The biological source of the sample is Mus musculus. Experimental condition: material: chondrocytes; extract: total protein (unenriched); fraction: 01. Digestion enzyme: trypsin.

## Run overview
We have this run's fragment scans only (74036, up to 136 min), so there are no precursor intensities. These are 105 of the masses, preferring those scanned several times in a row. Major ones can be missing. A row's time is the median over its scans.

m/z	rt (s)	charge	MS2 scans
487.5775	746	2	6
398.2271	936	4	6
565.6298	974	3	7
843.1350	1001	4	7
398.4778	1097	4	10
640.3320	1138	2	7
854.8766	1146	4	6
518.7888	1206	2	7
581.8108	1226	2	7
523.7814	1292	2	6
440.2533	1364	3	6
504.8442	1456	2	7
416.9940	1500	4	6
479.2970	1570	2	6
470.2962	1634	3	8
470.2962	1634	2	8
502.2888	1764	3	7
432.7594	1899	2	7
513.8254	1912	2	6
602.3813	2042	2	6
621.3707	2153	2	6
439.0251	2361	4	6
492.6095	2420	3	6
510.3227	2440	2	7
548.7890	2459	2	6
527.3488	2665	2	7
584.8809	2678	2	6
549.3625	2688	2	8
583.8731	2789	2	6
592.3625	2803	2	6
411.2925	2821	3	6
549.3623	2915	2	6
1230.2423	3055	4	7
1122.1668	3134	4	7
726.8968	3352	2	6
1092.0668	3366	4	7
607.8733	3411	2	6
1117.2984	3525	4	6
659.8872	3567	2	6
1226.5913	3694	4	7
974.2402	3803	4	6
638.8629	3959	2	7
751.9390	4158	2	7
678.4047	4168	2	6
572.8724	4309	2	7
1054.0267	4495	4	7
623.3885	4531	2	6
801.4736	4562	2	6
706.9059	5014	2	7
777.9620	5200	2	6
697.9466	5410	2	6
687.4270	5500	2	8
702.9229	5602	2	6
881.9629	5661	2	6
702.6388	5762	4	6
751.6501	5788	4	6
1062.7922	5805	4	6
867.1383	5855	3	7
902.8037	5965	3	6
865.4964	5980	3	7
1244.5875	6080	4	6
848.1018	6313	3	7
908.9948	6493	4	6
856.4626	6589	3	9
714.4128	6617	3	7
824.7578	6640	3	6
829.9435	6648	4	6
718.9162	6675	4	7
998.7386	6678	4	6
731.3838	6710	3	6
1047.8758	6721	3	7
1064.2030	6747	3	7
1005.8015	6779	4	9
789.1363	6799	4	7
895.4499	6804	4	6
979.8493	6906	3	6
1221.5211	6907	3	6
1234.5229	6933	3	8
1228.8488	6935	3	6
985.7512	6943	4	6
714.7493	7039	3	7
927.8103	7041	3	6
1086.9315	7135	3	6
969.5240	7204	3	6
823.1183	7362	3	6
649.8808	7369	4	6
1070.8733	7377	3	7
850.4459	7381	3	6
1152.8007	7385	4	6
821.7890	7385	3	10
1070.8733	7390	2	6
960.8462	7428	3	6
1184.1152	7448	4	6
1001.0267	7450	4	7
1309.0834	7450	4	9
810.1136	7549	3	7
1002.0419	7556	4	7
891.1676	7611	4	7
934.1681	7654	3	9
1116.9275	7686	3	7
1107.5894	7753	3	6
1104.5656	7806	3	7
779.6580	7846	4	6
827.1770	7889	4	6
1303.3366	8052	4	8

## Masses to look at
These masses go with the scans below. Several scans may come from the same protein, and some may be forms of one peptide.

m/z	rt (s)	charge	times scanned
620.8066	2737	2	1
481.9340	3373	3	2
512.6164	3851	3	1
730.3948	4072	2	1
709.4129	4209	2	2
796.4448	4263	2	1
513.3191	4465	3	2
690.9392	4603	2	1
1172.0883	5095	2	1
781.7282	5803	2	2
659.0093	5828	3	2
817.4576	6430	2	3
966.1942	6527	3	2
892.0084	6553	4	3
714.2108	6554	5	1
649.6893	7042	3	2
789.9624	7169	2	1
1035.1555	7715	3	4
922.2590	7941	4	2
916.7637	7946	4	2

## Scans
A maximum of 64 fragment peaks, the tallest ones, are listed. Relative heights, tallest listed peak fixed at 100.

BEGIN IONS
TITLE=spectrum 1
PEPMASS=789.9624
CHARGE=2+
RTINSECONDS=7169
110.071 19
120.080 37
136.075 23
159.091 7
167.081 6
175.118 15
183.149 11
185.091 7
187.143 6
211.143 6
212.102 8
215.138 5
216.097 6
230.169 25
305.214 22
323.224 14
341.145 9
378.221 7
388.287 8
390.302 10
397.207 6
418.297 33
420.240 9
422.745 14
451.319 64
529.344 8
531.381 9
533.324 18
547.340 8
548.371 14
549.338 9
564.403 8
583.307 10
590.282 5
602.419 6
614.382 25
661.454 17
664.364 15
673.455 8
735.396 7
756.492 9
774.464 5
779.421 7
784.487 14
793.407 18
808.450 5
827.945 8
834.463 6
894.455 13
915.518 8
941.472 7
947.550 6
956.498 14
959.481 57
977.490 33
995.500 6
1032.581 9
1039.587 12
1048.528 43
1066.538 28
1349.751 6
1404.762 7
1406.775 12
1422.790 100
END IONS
Fragment matches:
- 175.118: y1
- 529.344: y4
- 1032.581: y8
- 418.297: b1
- 547.340: b2
- 774.464: b4
- 390.302: a1
- 120.080: immonium F
- 305.214: tag ion
Candidate: (tmtpro)-LEINFEQLLR
Confidence in the match: 0.90
Runners-up: -

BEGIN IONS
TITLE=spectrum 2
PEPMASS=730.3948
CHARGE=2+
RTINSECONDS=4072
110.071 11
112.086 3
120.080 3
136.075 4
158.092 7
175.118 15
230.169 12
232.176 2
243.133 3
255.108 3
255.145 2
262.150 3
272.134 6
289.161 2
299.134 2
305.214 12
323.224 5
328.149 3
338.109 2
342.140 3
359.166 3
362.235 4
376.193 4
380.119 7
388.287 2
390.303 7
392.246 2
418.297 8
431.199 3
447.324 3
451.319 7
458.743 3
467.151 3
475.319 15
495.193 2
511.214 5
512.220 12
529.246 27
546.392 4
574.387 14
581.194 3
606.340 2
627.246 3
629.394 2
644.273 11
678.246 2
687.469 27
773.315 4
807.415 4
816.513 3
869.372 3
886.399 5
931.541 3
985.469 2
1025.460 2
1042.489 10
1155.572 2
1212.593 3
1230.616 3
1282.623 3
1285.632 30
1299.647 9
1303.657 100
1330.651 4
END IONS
Fragment matches:
- 175.118: y1
- 289.161: y2
- 376.193: y3
- 529.246: y4
- 644.273: y5
- 773.315: y6
- 886.399: y7
- 985.469: y8
- 1042.489: y9
- 418.297: b1
- 475.319: b2
- 574.387: b3
- 687.469: b4
- 816.513: b5
- 931.541: b6
- 158.092: y1-NH3
- 272.134: y2-NH3
- 359.166: y3-NH3
- 512.220: y4-NH3
- 627.246: y5-NH3
- 869.372: y7-NH3
- 1025.460: y9-NH3
- 390.303: a1
- 447.324: a2
- 546.392: a3
- 243.133: internal IE
- 511.214: internal IEDH(ox)
- 110.071: immonium H
- 112.086: immonium R-NH3
- 305.214: tag ion
Candidate: (tmtpro)-LGVIEDH(ox)SNR
Confidence in the match: 0.90
Runners-up: -

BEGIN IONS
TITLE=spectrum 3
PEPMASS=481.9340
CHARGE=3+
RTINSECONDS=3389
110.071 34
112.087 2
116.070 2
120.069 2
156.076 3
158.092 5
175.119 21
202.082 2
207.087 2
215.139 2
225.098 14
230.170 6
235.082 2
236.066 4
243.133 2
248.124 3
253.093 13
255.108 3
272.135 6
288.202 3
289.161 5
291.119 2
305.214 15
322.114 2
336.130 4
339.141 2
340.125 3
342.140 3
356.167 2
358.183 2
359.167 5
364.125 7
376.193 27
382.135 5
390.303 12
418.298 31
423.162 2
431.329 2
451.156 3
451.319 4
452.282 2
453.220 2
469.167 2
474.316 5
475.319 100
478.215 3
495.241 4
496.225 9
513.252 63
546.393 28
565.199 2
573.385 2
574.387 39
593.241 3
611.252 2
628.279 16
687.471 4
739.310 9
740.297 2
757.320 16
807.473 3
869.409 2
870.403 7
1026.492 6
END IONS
Relative to scan 2, the neutral mass is about 15.99 Da lighter. The peaks in common include scan 2's b1, b2, b3, b4, y1, y2 and y3. Moved by the same mass: scan 2's y4 to 513.252, y5 to 628.279, y6 to 757.320, y7 to 870.403, y9 to 1026.492.
Fragment matches:
- 175.119: y1
- 289.161: y2
- 376.193: y3
- 513.252: y4
- 628.279: y5
- 757.320: y6
- 870.403: y7
- 1026.492: y9
- 418.298: b1
- 475.319: b2
- 574.387: b3
- 687.471: b4
- 158.092: y1-NH3
- 272.135: y2-NH3
- 358.183: y3-H2O
- 359.167: y3-NH3
- 495.241: y4-H2O
- 496.225: y4-NH3
- 248.124: y4-H2O^2
- 611.252: y5-NH3
- 739.310: y6-H2O
- 740.297: y6-NH3
- 390.303: a1
- 546.393: a3
- 202.082: internal SN
- 207.087: internal HS-H2O
- 215.139: internal IE-CO
- 225.098: internal HS
- 243.133: internal IE
- 253.093: internal DH
- 322.114: internal DHS-H2O
- 339.141: internal HSN
- 340.125: internal DHS
- 364.125: internal EDH-H2O
- 382.135: internal EDH
- 469.167: internal EDHS
- 110.071: immonium H
- 112.087: immonium R-NH3
- 305.214: tag ion
Candidate: (tmtpro)-LGVIEDHSNR
Confidence in the match: 0.99
Runners-up: -

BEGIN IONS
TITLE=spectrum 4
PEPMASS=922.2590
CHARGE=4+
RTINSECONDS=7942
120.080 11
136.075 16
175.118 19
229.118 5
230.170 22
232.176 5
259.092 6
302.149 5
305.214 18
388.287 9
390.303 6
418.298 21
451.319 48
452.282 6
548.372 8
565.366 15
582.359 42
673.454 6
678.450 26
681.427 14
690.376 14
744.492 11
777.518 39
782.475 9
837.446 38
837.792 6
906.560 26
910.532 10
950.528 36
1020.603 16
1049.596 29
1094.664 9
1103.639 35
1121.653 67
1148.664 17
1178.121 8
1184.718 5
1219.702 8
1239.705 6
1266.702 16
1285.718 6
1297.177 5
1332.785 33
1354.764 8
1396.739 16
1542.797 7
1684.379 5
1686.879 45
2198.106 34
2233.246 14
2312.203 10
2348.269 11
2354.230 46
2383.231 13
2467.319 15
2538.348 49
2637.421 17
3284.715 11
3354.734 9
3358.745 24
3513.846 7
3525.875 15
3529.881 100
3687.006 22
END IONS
Fragment matches:
- 175.118: y1
- 690.376: y6
- 837.446: y7
- 950.528: y8
- 1049.596: y9
- 1148.664: y10
- 1219.702: y11
- 1332.785: y12
- 2233.246: y17
- 2348.269: y18
- 418.298: b1
- 1094.664: b4
- 2354.230: b12
- 2467.319: b13
- 2538.348: b14
- 2637.421: b15
- 390.303: a1
- 120.080: immonium F
- 305.214: tag ion
Candidate: (tmtpro)-IK(tmtpro)EDEDDK(tmtpro)TVMDLAVVLFETATLR and a sodium ion in place of a proton (+21.982 Da), position not fixed by the fragments
Confidence in the match: 0.90
Runners-up: -

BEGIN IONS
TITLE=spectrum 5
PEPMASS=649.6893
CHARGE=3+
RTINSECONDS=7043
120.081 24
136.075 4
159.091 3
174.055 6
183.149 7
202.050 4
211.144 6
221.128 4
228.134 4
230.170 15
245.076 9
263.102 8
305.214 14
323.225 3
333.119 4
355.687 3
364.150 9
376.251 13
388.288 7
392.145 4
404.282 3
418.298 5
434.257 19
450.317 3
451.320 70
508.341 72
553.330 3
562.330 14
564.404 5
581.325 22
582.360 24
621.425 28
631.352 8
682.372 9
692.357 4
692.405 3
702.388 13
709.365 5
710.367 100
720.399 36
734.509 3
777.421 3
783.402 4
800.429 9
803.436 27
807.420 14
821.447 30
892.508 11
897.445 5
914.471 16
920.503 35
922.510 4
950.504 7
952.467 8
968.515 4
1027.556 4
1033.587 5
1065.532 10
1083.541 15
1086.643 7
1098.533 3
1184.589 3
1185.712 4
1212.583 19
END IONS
Fragment matches:
- 451.320: y1
- 582.360: y2
- 800.429: y3
- 914.471: y4
- 1027.556: y5
- 434.257: b1
- 581.325: b2
- 710.367: b3
- 807.420: b4
- 920.503: b5
- 1033.587: b6
- 783.402: y3-NH3
- 897.445: y4-NH3
- 692.357: b3-H2O
- 553.330: a2
- 682.372: a3
- 892.508: a5
- 183.149: internal PL-CO
- 211.144: internal PL
- 228.134: internal LN
- 333.119: internal NW(diox)
- 120.081: immonium F
- 159.091: immonium W
- 305.214: tag ion
Candidate: (tmtpro)-EFEPLLNW(diox)MK(tmtpro)
Confidence in the match: 0.90
Runners-up: -

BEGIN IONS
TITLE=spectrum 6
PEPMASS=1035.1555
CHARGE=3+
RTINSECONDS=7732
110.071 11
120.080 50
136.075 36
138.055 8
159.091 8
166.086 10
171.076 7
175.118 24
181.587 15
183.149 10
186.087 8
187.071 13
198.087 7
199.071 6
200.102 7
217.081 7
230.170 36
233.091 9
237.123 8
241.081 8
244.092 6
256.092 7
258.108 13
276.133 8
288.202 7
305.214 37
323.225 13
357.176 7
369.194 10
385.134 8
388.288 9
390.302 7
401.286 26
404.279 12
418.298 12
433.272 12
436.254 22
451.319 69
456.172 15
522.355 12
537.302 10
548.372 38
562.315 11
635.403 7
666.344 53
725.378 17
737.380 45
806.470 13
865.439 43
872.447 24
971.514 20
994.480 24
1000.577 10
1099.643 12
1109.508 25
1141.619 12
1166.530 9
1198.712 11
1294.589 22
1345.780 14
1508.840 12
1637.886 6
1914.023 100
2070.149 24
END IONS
Fragment matches:
- 166.086: y1
- 237.123: y2
- 436.254: b1
- 537.302: b2
- 666.344: b3
- 737.380: b4
- 865.439: b5
- 994.480: b6
- 1109.508: b7
- 1166.530: b8
- 1294.589: b9
- 120.080: immonium F
- 136.075: immonium Y
- 305.214: tag ion
Candidate: (tmtpro)-MTEAQEDGQSTSELIGQFGVGFYSAF
Confidence in the match: 0.90
Runners-up: -

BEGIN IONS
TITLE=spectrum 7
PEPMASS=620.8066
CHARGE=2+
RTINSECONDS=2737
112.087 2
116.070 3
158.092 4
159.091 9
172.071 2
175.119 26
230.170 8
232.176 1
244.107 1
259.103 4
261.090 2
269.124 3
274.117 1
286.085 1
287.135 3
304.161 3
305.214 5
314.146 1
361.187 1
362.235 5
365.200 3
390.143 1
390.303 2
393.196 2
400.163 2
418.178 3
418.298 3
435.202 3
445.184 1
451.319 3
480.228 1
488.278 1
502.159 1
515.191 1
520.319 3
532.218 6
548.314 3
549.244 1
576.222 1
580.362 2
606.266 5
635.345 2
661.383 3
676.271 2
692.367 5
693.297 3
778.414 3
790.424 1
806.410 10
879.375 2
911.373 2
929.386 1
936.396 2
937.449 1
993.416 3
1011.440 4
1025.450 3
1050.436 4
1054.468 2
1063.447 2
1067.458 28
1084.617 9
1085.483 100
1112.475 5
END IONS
Fragment matches:
- 175.119: y1
- 304.161: y2
- 435.202: y3
- 549.244: y4
- 606.266: y5
- 693.297: y6
- 879.375: y7
- 362.235: b1
- 548.314: b2
- 635.345: b3
- 692.367: b4
- 806.410: b5
- 937.449: b6
- 158.092: y1-NH3
- 287.135: y2-NH3
- 418.178: y3-NH3
- 532.218: y4-NH3
- 676.271: y6-NH3
- 520.319: a2
- 778.414: a5
- 259.103: internal SGN
- 390.143: internal SGNM
- 445.184: internal WSGN
- 112.087: immonium R-NH3
- 159.091: immonium W
- 305.214: tag ion
Candidate: (tmtpro)-GWSGNMER
Confidence in the match: 0.99
Runners-up: -

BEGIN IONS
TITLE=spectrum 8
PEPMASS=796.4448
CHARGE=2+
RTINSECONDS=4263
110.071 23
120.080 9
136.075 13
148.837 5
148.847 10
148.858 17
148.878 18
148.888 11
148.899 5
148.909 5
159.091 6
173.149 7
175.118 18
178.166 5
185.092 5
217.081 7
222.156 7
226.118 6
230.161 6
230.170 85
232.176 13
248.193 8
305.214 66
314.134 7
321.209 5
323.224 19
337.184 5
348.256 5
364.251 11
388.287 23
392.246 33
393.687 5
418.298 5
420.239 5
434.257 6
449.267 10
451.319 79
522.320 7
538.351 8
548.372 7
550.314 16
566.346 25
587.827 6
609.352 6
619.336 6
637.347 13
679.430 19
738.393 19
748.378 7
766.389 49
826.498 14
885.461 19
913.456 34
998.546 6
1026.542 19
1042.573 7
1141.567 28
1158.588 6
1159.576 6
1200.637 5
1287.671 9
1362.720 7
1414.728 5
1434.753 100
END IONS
Fragment matches:
- 451.319: y1
- 566.346: y2
- 679.430: y3
- 826.498: y4
- 1042.573: y6
- 1200.637: y8
- 392.246: b1
- 449.267: b2
- 550.314: b3
- 637.347: b4
- 766.389: b5
- 913.456: b6
- 1026.542: b7
- 1141.567: b8
- 619.336: b4-H2O
- 748.378: b5-H2O
- 364.251: a1
- 522.320: a3
- 609.352: a4
- 738.393: a5
- 885.461: a6
- 998.546: a7
- 120.080: immonium F
- 305.214: tag ion
Candidate: (tmtpro)-SGTSEFLN(deam)K(tmtpro)
Confidence in the match: 0.99
Runners-up: -

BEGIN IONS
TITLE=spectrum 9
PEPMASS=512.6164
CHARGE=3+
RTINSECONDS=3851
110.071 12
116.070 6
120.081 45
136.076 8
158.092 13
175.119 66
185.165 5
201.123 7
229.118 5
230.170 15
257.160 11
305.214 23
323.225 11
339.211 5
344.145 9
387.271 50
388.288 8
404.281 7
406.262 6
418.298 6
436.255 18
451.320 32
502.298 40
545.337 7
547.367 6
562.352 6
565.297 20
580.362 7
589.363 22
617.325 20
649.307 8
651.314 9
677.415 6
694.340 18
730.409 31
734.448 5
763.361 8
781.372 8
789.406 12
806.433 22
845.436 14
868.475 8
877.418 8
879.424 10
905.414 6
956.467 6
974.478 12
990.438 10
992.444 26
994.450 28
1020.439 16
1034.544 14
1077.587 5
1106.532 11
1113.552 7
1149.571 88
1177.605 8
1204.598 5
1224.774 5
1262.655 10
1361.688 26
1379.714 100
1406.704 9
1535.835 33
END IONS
Fragment matches:
- 175.119: y1
- 387.271: y3
- 502.298: y4
- 617.325: y5
- 730.409: y6
- 845.436: y7
- 974.478: y8
- 406.262: b1
- 806.433: b4
- 1034.544: b6
- 1149.571: b7
- 1262.655: b8
- 158.092: y1-NH3
- 257.160: y2-NH3
- 956.467: y8-H2O
- 1113.552: y9-NH3
- 545.337: b2-NH3
- 789.406: b4-NH3
- 1535.835: p
- 344.145: internal DLD
- 305.214: tag ion
Candidate: (tmtpro)-TREDLDDLVR
Confidence in the match: 0.99
Runners-up: -

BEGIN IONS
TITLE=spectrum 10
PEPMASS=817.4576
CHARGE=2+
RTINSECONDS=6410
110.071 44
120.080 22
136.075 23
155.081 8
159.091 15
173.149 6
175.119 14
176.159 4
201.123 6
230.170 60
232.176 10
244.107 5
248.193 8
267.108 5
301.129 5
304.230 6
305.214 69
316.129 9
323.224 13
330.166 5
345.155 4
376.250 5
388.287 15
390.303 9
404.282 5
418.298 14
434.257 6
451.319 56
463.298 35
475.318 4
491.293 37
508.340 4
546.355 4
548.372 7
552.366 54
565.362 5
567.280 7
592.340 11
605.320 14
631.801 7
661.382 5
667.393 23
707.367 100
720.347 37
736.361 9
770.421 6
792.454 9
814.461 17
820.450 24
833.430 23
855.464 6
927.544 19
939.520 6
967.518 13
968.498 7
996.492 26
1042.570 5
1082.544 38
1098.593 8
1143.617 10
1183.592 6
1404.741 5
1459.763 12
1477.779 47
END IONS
Fragment matches:
- 451.319: y1
- 552.366: y2
- 667.393: y3
- 814.461: y4
- 927.544: y5
- 1042.570: y6
- 1143.617: y7
- 491.293: b1
- 592.340: b2
- 707.367: b3
- 820.450: b4
- 967.518: b5
- 1082.544: b6
- 1183.592: b7
- 463.298: a1
- 792.454: a4
- 939.520: a5
- 330.166: internal TDL
- 120.080: immonium F
- 159.091: immonium W
- 305.214: tag ion
Candidate: (tmtpro)-WTDLFDTK(tmtpro)
Confidence in the match: 0.99
Runners-up: -

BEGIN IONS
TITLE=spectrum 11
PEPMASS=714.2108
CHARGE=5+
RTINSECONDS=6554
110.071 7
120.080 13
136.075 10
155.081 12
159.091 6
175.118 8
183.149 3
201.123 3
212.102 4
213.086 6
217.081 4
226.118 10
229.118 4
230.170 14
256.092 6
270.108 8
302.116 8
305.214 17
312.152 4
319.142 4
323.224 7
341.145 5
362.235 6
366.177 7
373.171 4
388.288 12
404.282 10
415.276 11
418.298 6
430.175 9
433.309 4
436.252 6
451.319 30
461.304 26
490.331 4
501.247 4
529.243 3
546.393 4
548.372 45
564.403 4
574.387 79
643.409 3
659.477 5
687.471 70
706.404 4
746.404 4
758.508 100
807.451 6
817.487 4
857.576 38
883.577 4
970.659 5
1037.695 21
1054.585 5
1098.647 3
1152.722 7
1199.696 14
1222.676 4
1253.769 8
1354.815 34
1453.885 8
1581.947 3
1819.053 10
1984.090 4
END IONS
Fragment matches:
- 451.319: y1
- 548.372: y2
- 1037.695: y4
- 1152.722: y5
- 1253.769: y6
- 1354.815: y7
- 1453.885: y8
- 1581.947: y9
- 1054.585: y15^2
- 362.235: b1
- 461.304: b2
- 574.387: b3
- 687.471: b4
- 758.508: b5
- 857.576: b6
- 970.659: b7
- 433.309: a2
- 546.393: a3
- 659.477: a4
- 155.081: internal PG
- 201.123: internal VT
- 217.081: internal DT
- 226.118: internal GAP
- 229.118: internal LD
- 373.171: internal DTGV
- 490.331: internal GK(tmtpro)
- 706.404: internal TDGK(tmtpro)
- 305.214: tag ion
Candidate: (tmtpro)-GVLIAVLDTGVDP(ox)GAPGMQVTTDGK(tmtpro)PK(tmtpro) picked at isotope +2
Confidence in the match: 0.45
Runners-up: (tmtpro)-GVLIAVLDTGVDPGAP(ox)GMQVTTDGK(tmtpro)PK(tmtpro) picked at isotope +2 (0.45); (tmtpro)-GVLIAVLDTGVDPGAPGM(ox)QVTTDGK(tmtpro)PK(tmtpro) picked at isotope +2 (0.05)

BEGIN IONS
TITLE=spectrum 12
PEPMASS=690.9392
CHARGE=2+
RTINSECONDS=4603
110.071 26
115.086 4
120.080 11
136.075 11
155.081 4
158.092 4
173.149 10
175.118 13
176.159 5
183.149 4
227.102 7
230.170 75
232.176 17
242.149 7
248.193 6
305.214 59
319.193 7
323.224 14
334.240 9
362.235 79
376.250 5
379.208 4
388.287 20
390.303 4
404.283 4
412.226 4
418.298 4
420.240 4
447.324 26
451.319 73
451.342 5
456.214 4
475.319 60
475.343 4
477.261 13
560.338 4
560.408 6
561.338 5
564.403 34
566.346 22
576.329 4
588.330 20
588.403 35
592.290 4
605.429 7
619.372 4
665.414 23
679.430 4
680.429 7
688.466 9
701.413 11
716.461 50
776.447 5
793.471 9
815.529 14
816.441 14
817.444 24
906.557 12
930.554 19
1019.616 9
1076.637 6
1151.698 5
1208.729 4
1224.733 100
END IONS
Fragment matches:
- 451.319: y1
- 566.346: y2
- 665.414: y3
- 793.471: y4
- 906.557: y5
- 362.235: b1
- 475.319: b2
- 588.403: b3
- 716.461: b4
- 815.529: b5
- 930.554: b6
- 776.447: y4-NH3
- 334.240: a1
- 447.324: a2
- 560.408: a3
- 688.466: a4
- 242.149: internal IQ
- 305.214: tag ion
Candidate: (tmtpro)-GIIQVDK(tmtpro)
Confidence in the match: 0.95
Runners-up: -
Probable co-eluting peptide: (tmtpro)-GPELDLK(tmtpro) (2+), giving y2 564.403, b3 588.330, y3 679.430, b4 701.413, b5 816.441

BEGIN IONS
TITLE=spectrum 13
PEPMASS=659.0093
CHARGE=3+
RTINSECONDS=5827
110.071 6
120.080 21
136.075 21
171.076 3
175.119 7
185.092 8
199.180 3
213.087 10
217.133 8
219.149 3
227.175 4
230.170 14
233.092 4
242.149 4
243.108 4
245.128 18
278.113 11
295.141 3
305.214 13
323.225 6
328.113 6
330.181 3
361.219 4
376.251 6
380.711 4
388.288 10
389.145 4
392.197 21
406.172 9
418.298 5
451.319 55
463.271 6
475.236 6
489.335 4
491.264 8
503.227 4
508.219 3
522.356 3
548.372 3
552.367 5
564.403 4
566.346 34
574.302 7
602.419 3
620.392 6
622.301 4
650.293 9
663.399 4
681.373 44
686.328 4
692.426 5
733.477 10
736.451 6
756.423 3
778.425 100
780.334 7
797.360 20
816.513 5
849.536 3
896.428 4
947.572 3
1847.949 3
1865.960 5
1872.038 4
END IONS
Fragment matches:
- 451.319: y1
- 566.346: y2
- 681.373: y3
- 778.425: y4
- 278.113: b2
- 406.172: b3
- 503.227: b4
- 650.293: b5
- 797.360: b6
- 896.428: b7
- 380.711: y4-H2O^2
- 389.145: b3-NH3
- 780.334: b6-NH3
- 622.301: a5
- 185.092: internal PD-CO
- 213.087: internal PD
- 217.133: internal PF-CO
- 243.108: internal NQ
- 245.128: internal PF
- 328.113: internal PDD
- 392.197: internal PFF
- 491.264: internal PFFV
- 120.080: immonium F
- 136.075: immonium Y
- 305.214: tag ion
Candidate: YNQPFFVTSLPDDK(tmtpro)
Confidence in the match: 0.99
Runners-up: -

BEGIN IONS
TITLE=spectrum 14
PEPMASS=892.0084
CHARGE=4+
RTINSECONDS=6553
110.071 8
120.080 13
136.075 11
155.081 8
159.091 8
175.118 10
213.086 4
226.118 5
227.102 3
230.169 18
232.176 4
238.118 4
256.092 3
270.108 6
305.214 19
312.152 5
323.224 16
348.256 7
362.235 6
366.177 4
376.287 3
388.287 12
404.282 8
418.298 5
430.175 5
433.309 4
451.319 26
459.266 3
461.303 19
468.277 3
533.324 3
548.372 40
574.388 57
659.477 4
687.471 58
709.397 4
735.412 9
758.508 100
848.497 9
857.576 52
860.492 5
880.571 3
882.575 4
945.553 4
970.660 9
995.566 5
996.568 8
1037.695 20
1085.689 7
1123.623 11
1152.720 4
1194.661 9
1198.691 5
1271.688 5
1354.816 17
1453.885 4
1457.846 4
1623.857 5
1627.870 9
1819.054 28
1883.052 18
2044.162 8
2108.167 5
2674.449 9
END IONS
Fragment matches:
- 451.319: y1
- 548.372: y2
- 1037.695: y4
- 1152.720: y5
- 1354.816: y7
- 1453.885: y8
- 1883.052: y12
- 2108.167: y15
- 362.235: b1
- 461.303: b2
- 574.388: b3
- 687.471: b4
- 758.508: b5
- 857.576: b6
- 970.660: b7
- 1085.689: b8
- 1457.846: b12
- 1819.054: y12-CH4SO
- 2044.162: y15-CH4SO
- 433.309: a2
- 659.477: a4
- 155.081: internal PG
- 213.086: internal DP
- 226.118: internal PGA
- 270.108: internal DPG
- 430.175: internal PGM(ox)Q
- 305.214: tag ion
Candidate: (tmtpro)-GVLIAVLDTGVDPGAPGM(ox)QVTTDGK(tmtpro)PK(tmtpro)
Confidence in the match: 0.98
Runners-up: -

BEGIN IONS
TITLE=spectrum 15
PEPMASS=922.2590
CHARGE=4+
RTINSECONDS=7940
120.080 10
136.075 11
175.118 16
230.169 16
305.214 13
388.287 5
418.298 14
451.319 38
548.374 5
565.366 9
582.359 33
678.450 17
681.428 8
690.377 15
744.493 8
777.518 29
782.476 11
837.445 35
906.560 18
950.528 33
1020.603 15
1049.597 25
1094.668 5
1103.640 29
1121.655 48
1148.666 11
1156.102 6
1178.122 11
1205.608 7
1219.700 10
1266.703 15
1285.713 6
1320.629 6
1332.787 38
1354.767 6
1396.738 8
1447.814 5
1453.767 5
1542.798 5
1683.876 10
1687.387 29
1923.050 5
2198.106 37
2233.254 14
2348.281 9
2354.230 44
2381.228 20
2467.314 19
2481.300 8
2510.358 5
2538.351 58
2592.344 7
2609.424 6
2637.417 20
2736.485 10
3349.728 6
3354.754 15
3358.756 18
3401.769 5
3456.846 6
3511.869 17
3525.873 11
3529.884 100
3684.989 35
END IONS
The same precursor as scan 4 and at about the same time. The peaks in common include that scan's y7, y8, y9, y10, y11, y12, y17 and y18.
Fragment matches:
- 175.118: y1
- 690.377: y6
- 837.445: y7
- 950.528: y8
- 1049.597: y9
- 1148.666: y10
- 1219.700: y11
- 1332.787: y12
- 2233.254: y17
- 2348.281: y18
- 2592.344: y20
- 418.298: b1
- 1094.668: b4
- 1453.767: b7
- 2354.230: b12
- 2467.314: b13
- 2538.351: b14
- 2637.417: b15
- 2736.485: b16
- 3511.869: b23
- 2510.358: a14
- 2609.424: a15
- 120.080: immonium F
- 305.214: tag ion
Candidate: (tmtpro)-IK(tmtpro)EDEDDK(tmtpro)TVMDLAVVLFETATLR + a sodium ion in place of a proton (+21.982 Da) (site open)
Confidence in the match: 0.90
Runners-up: -

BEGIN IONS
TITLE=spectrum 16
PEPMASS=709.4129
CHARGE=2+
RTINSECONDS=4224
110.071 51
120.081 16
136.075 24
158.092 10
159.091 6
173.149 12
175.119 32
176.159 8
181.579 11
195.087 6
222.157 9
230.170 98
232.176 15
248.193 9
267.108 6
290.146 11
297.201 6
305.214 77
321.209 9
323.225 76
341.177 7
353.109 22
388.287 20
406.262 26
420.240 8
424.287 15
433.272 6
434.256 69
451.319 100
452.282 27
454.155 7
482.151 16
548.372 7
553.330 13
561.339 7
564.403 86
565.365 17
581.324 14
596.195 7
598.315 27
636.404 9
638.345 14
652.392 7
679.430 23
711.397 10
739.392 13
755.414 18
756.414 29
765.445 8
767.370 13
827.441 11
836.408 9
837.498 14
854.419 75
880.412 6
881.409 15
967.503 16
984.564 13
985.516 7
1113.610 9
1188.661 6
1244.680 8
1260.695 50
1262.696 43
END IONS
Fragment matches:
- 451.319: y1
- 564.403: y2
- 679.430: y3
- 837.498: y5
- 984.564: y6
- 434.256: b1
- 581.324: b2
- 638.345: b3
- 739.392: b4
- 854.419: b5
- 967.503: b6
- 836.408: b5-H2O
- 406.262: a1
- 553.330: a2
- 711.397: a4
- 120.081: immonium F
- 305.214: tag ion
Candidate: (tmtpro)-EFGTN(deam)IK(tmtpro)
Confidence in the match: 0.99
Runners-up: -

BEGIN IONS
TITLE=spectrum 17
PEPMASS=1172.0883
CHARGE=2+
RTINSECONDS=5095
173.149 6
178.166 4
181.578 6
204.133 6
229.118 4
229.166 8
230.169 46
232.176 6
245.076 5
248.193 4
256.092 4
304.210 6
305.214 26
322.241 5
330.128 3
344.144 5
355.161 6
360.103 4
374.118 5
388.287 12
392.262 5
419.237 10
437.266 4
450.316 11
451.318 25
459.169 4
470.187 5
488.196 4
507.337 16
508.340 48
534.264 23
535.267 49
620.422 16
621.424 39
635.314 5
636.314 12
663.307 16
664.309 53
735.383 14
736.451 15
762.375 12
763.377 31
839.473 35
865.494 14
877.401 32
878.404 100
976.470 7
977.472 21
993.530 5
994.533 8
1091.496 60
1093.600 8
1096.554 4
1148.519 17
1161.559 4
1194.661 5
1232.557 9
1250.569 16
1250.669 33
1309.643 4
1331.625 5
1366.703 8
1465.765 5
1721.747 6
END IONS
Fragment matches:
- 451.318: y1
- 508.340: y2
- 621.424: y3
- 736.451: y4
- 865.494: y5
- 994.533: y6
- 1093.600: y7
- 1194.661: y8
- 1366.703: y10
- 1465.765: y11
- 535.267: b2
- 664.309: b3
- 763.377: b4
- 878.404: b5
- 977.472: b6
- 1250.569: b9
- 1232.557: b9-H2O
- 1331.625: b10-H2O
- 636.314: a3
- 735.383: a4
- 229.118: internal EV
- 245.076: internal DE
- 330.128: internal DVD
- 344.144: internal DEV
- 374.118: internal EED
- 459.169: internal DEVD
- 305.214: tag ion
Candidate: (tmtpro)-DDEVDVDGTVEEDLGK(tmtpro)
Confidence in the match: 0.99
Runners-up: -

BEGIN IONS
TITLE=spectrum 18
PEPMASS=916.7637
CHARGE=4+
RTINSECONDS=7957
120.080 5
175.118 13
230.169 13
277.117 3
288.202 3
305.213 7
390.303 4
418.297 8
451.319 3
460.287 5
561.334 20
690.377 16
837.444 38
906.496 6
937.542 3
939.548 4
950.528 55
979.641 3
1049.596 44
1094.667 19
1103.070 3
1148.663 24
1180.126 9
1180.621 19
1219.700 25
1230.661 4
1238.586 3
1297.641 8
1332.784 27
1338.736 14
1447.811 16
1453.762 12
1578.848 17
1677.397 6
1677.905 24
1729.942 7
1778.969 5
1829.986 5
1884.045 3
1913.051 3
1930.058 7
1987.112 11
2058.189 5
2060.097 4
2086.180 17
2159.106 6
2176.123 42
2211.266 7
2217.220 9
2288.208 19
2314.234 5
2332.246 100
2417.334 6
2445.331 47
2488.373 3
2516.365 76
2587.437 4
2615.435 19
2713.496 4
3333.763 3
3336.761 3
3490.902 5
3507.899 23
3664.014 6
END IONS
Relative to scan 4, this peptide measures about 21.98 Da lighter. Shared peaks include scan 4's y1, y6, y7, y8, y9, y10, y11 and y12. Moved by the same mass: scan 4's b12 to 2332.246, b13 to 2445.331, b14 to 2516.365, b15 to 2615.435, y17 to 2211.266.
Fragment matches:
- 175.118: y1
- 288.202: y2
- 460.287: y4
- 561.334: y5
- 690.377: y6
- 837.444: y7
- 950.528: y8
- 1049.596: y9
- 1148.663: y10
- 1219.700: y11
- 1332.784: y12
- 1447.811: y13
- 1578.848: y14
- 1778.969: y16
- 2211.266: y17
- 418.297: b1
- 979.641: b3
- 1094.667: b4
- 1338.736: b6
- 1453.762: b7
- 1987.112: b9
- 2086.180: b10
- 2217.220: b11
- 2332.246: b12
- 2445.331: b13
- 2516.365: b14
- 2615.435: b15
- 2314.234: b12-H2O
- 390.303: a1
- 2058.189: a10
- 2417.334: a13
- 2488.373: a14
- 2587.437: a15
- 3664.014: p
- 277.117: internal FE
- 120.080: immonium F
- 305.213: tag ion
Candidate: (tmtpro)-IK(tmtpro)EDEDDK(tmtpro)TVMDLAVVLFETATLR
Confidence in the match: 0.99
Runners-up: -

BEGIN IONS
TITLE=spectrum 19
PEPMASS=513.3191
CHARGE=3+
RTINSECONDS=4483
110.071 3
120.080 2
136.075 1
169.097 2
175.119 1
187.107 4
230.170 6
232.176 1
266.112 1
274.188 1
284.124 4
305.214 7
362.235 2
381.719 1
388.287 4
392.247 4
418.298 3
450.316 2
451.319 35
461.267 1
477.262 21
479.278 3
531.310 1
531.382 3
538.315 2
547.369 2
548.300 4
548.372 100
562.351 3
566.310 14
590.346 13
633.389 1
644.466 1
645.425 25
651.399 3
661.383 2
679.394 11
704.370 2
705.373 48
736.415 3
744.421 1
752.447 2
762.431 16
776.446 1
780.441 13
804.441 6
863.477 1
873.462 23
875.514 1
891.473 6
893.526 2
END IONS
Fragment matches:
- 451.319: y1
- 548.372: y2
- 645.425: y3
- 392.247: b1
- 479.278: b2
- 566.310: b3
- 679.394: b4
- 780.441: b5
- 893.526: b6
- 461.267: b2-H2O
- 548.300: b3-H2O
- 661.383: b4-H2O
- 762.431: b5-H2O
- 875.514: b6-H2O
- 538.315: a3
- 651.399: a4
- 752.447: a5
- 305.214: tag ion
Candidate: (tmtpro)-SSSLTLPPK(tmtpro)
Confidence in the match: 0.99
Runners-up: -

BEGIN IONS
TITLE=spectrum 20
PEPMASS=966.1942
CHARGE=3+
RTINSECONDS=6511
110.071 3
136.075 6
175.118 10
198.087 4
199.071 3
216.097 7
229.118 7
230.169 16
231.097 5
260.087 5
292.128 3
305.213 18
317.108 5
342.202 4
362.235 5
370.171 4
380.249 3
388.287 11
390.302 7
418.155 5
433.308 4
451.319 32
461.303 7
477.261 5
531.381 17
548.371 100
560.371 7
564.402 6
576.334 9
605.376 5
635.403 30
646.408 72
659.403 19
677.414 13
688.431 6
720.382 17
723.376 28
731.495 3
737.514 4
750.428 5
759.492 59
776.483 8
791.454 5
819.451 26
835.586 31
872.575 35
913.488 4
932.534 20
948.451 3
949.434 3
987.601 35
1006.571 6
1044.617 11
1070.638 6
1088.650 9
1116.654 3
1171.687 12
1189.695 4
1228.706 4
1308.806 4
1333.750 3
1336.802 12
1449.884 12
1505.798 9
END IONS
Fragment matches:
- 451.319: y1
- 548.371: y2
- 677.414: y3
- 776.483: y4
- 1006.571: y6
- 531.381: b2
- 646.408: b3
- 759.492: b4
- 872.575: b5
- 987.601: b6
- 1088.650: b7
- 1189.695: b8
- 1333.750: b10
- 1505.798: b12
- 433.308: y1-H2O
- 659.403: y3-H2O
- 1070.638: b7-H2O
- 1171.687: b8-H2O
- 1228.706: b9-H2O
- 390.302: a1
- 731.495: a4
- 198.087: internal NT-H2O
- 216.097: internal NT
- 229.118: internal ID
- 231.097: internal TE
- 260.087: internal SGD
- 317.108: internal GSGD
- 342.202: internal IDI
- 305.213: tag ion
Candidate: (tmtpro)-IIDIIDTTGSGDVNTATEVEPK(tmtpro)
Confidence in the match: 0.99
Runners-up: -

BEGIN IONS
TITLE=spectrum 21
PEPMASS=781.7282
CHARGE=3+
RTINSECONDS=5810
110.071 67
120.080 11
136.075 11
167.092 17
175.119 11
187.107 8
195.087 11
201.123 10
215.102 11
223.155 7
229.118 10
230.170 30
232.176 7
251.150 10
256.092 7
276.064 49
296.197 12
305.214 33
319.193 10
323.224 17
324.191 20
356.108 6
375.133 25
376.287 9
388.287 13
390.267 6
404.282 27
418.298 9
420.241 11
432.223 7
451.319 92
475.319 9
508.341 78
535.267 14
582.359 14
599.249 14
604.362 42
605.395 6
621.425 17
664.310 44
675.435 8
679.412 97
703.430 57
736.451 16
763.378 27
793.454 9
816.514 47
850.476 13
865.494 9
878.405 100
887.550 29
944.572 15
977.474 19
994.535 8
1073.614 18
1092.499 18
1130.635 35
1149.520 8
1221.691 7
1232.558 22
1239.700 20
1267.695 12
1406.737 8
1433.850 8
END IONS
The same neutral mass as scan 17, in a different charge state, but 12 min later. The peaks in common include scan 17's b5, b6, y1, y2, y3, y4, y5 and y6.
Fragment matches:
- 451.319: y1
- 508.341: y2
- 621.425: y3
- 736.451: y4
- 865.494: y5
- 994.535: y6
- 420.241: b1
- 535.267: b2
- 664.310: b3
- 763.378: b4
- 878.405: b5
- 977.474: b6
- 1092.499: b7
- 1149.520: b8
- 1232.558: b9-H2O
- 305.214: tag ion
Candidate: (tmtpro)-DDEVDVDGTVEEDLGK(tmtpro)
Confidence in the match: 0.99
Runners-up: -

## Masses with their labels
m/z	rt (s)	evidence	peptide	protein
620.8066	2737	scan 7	(tmtpro)-GWSGNMER	Hsp90b1
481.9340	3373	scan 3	(tmtpro)-LGVIEDHSNR	Hsp90b1
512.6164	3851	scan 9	(tmtpro)-TREDLDDLVR	Dcxr
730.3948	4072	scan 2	(tmtpro)-LGVIEDH(ox)SNR	Hsp90b1
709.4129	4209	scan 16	(tmtpro)-EFGTN(deam)IK(tmtpro)	Hsp90b1
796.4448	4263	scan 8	(tmtpro)-SGTSEFLN(deam)K(tmtpro)	Hsp90b1
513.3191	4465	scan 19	(tmtpro)-SSSLTLPPK(tmtpro)	Tpp2
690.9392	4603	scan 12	(tmtpro)-GIIQVDK(tmtpro)	Tpp2 (or a close relative)
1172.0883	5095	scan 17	(tmtpro)-DDEVDVDGTVEEDLGK(tmtpro)	Hsp90b1
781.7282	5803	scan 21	(tmtpro)-DDEVDVDGTVEEDLGK(tmtpro)	Hsp90b1
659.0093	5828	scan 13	YNQPFFVTSLPDDK(tmtpro)	Tpp2
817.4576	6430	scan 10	(tmtpro)-WTDLFDTK(tmtpro)	Tpp2
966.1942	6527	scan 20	(tmtpro)-IIDIIDTTGSGDVNTATEVEPK(tmtpro)	Tpp2
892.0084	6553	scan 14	(tmtpro)-GVLIAVLDTGVDPGAPGM(ox)QVTTDGK(tmtpro)PK(tmtpro)	Tpp2
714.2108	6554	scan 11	(tmtpro)-GVLIAVLDTGVDP(ox)GAPGMQVTTDGK(tmtpro)PK(tmtpro) picked at isotope +2 (site uncertain)	Tpp2
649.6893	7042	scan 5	(tmtpro)-EFEPLLNW(diox)MK(tmtpro)	Hsp90b1
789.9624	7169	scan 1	(tmtpro)-LEINFEQLLR	Nexn
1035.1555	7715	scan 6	(tmtpro)-MTEAQEDGQSTSELIGQFGVGFYSAF	Hsp90b1
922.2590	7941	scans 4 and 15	(tmtpro)-IK(tmtpro)EDEDDK(tmtpro)TVMDLAVVLFETATLR + a sodium ion in place of a proton (+21.982 Da) (site open)	Hsp90b1
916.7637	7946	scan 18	(tmtpro)-IK(tmtpro)EDEDDK(tmtpro)TVMDLAVVLFETATLR	Hsp90b1

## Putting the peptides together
- Scans 2, 3, 4, 5, 6, 7, 8, 15, 16, 17, 18 and 21: 8 peptides of Endoplasmin (Hsp90b1, P08113). These scans cover residues 22-37, 169-203, 487-503, 614-623, 653-660 and 701-724 of its 802 residues.
- Scans 10, 11, 12, 13, 14, 19 and 20: 6 peptides of Tripeptidyl-peptidase 2 (Tpp2, Q64514). These scans cover residues 37-85, 500-506, 936-958 and 1186-1193 of its 1262 residues. 1 of the peptides could also come from a close relative.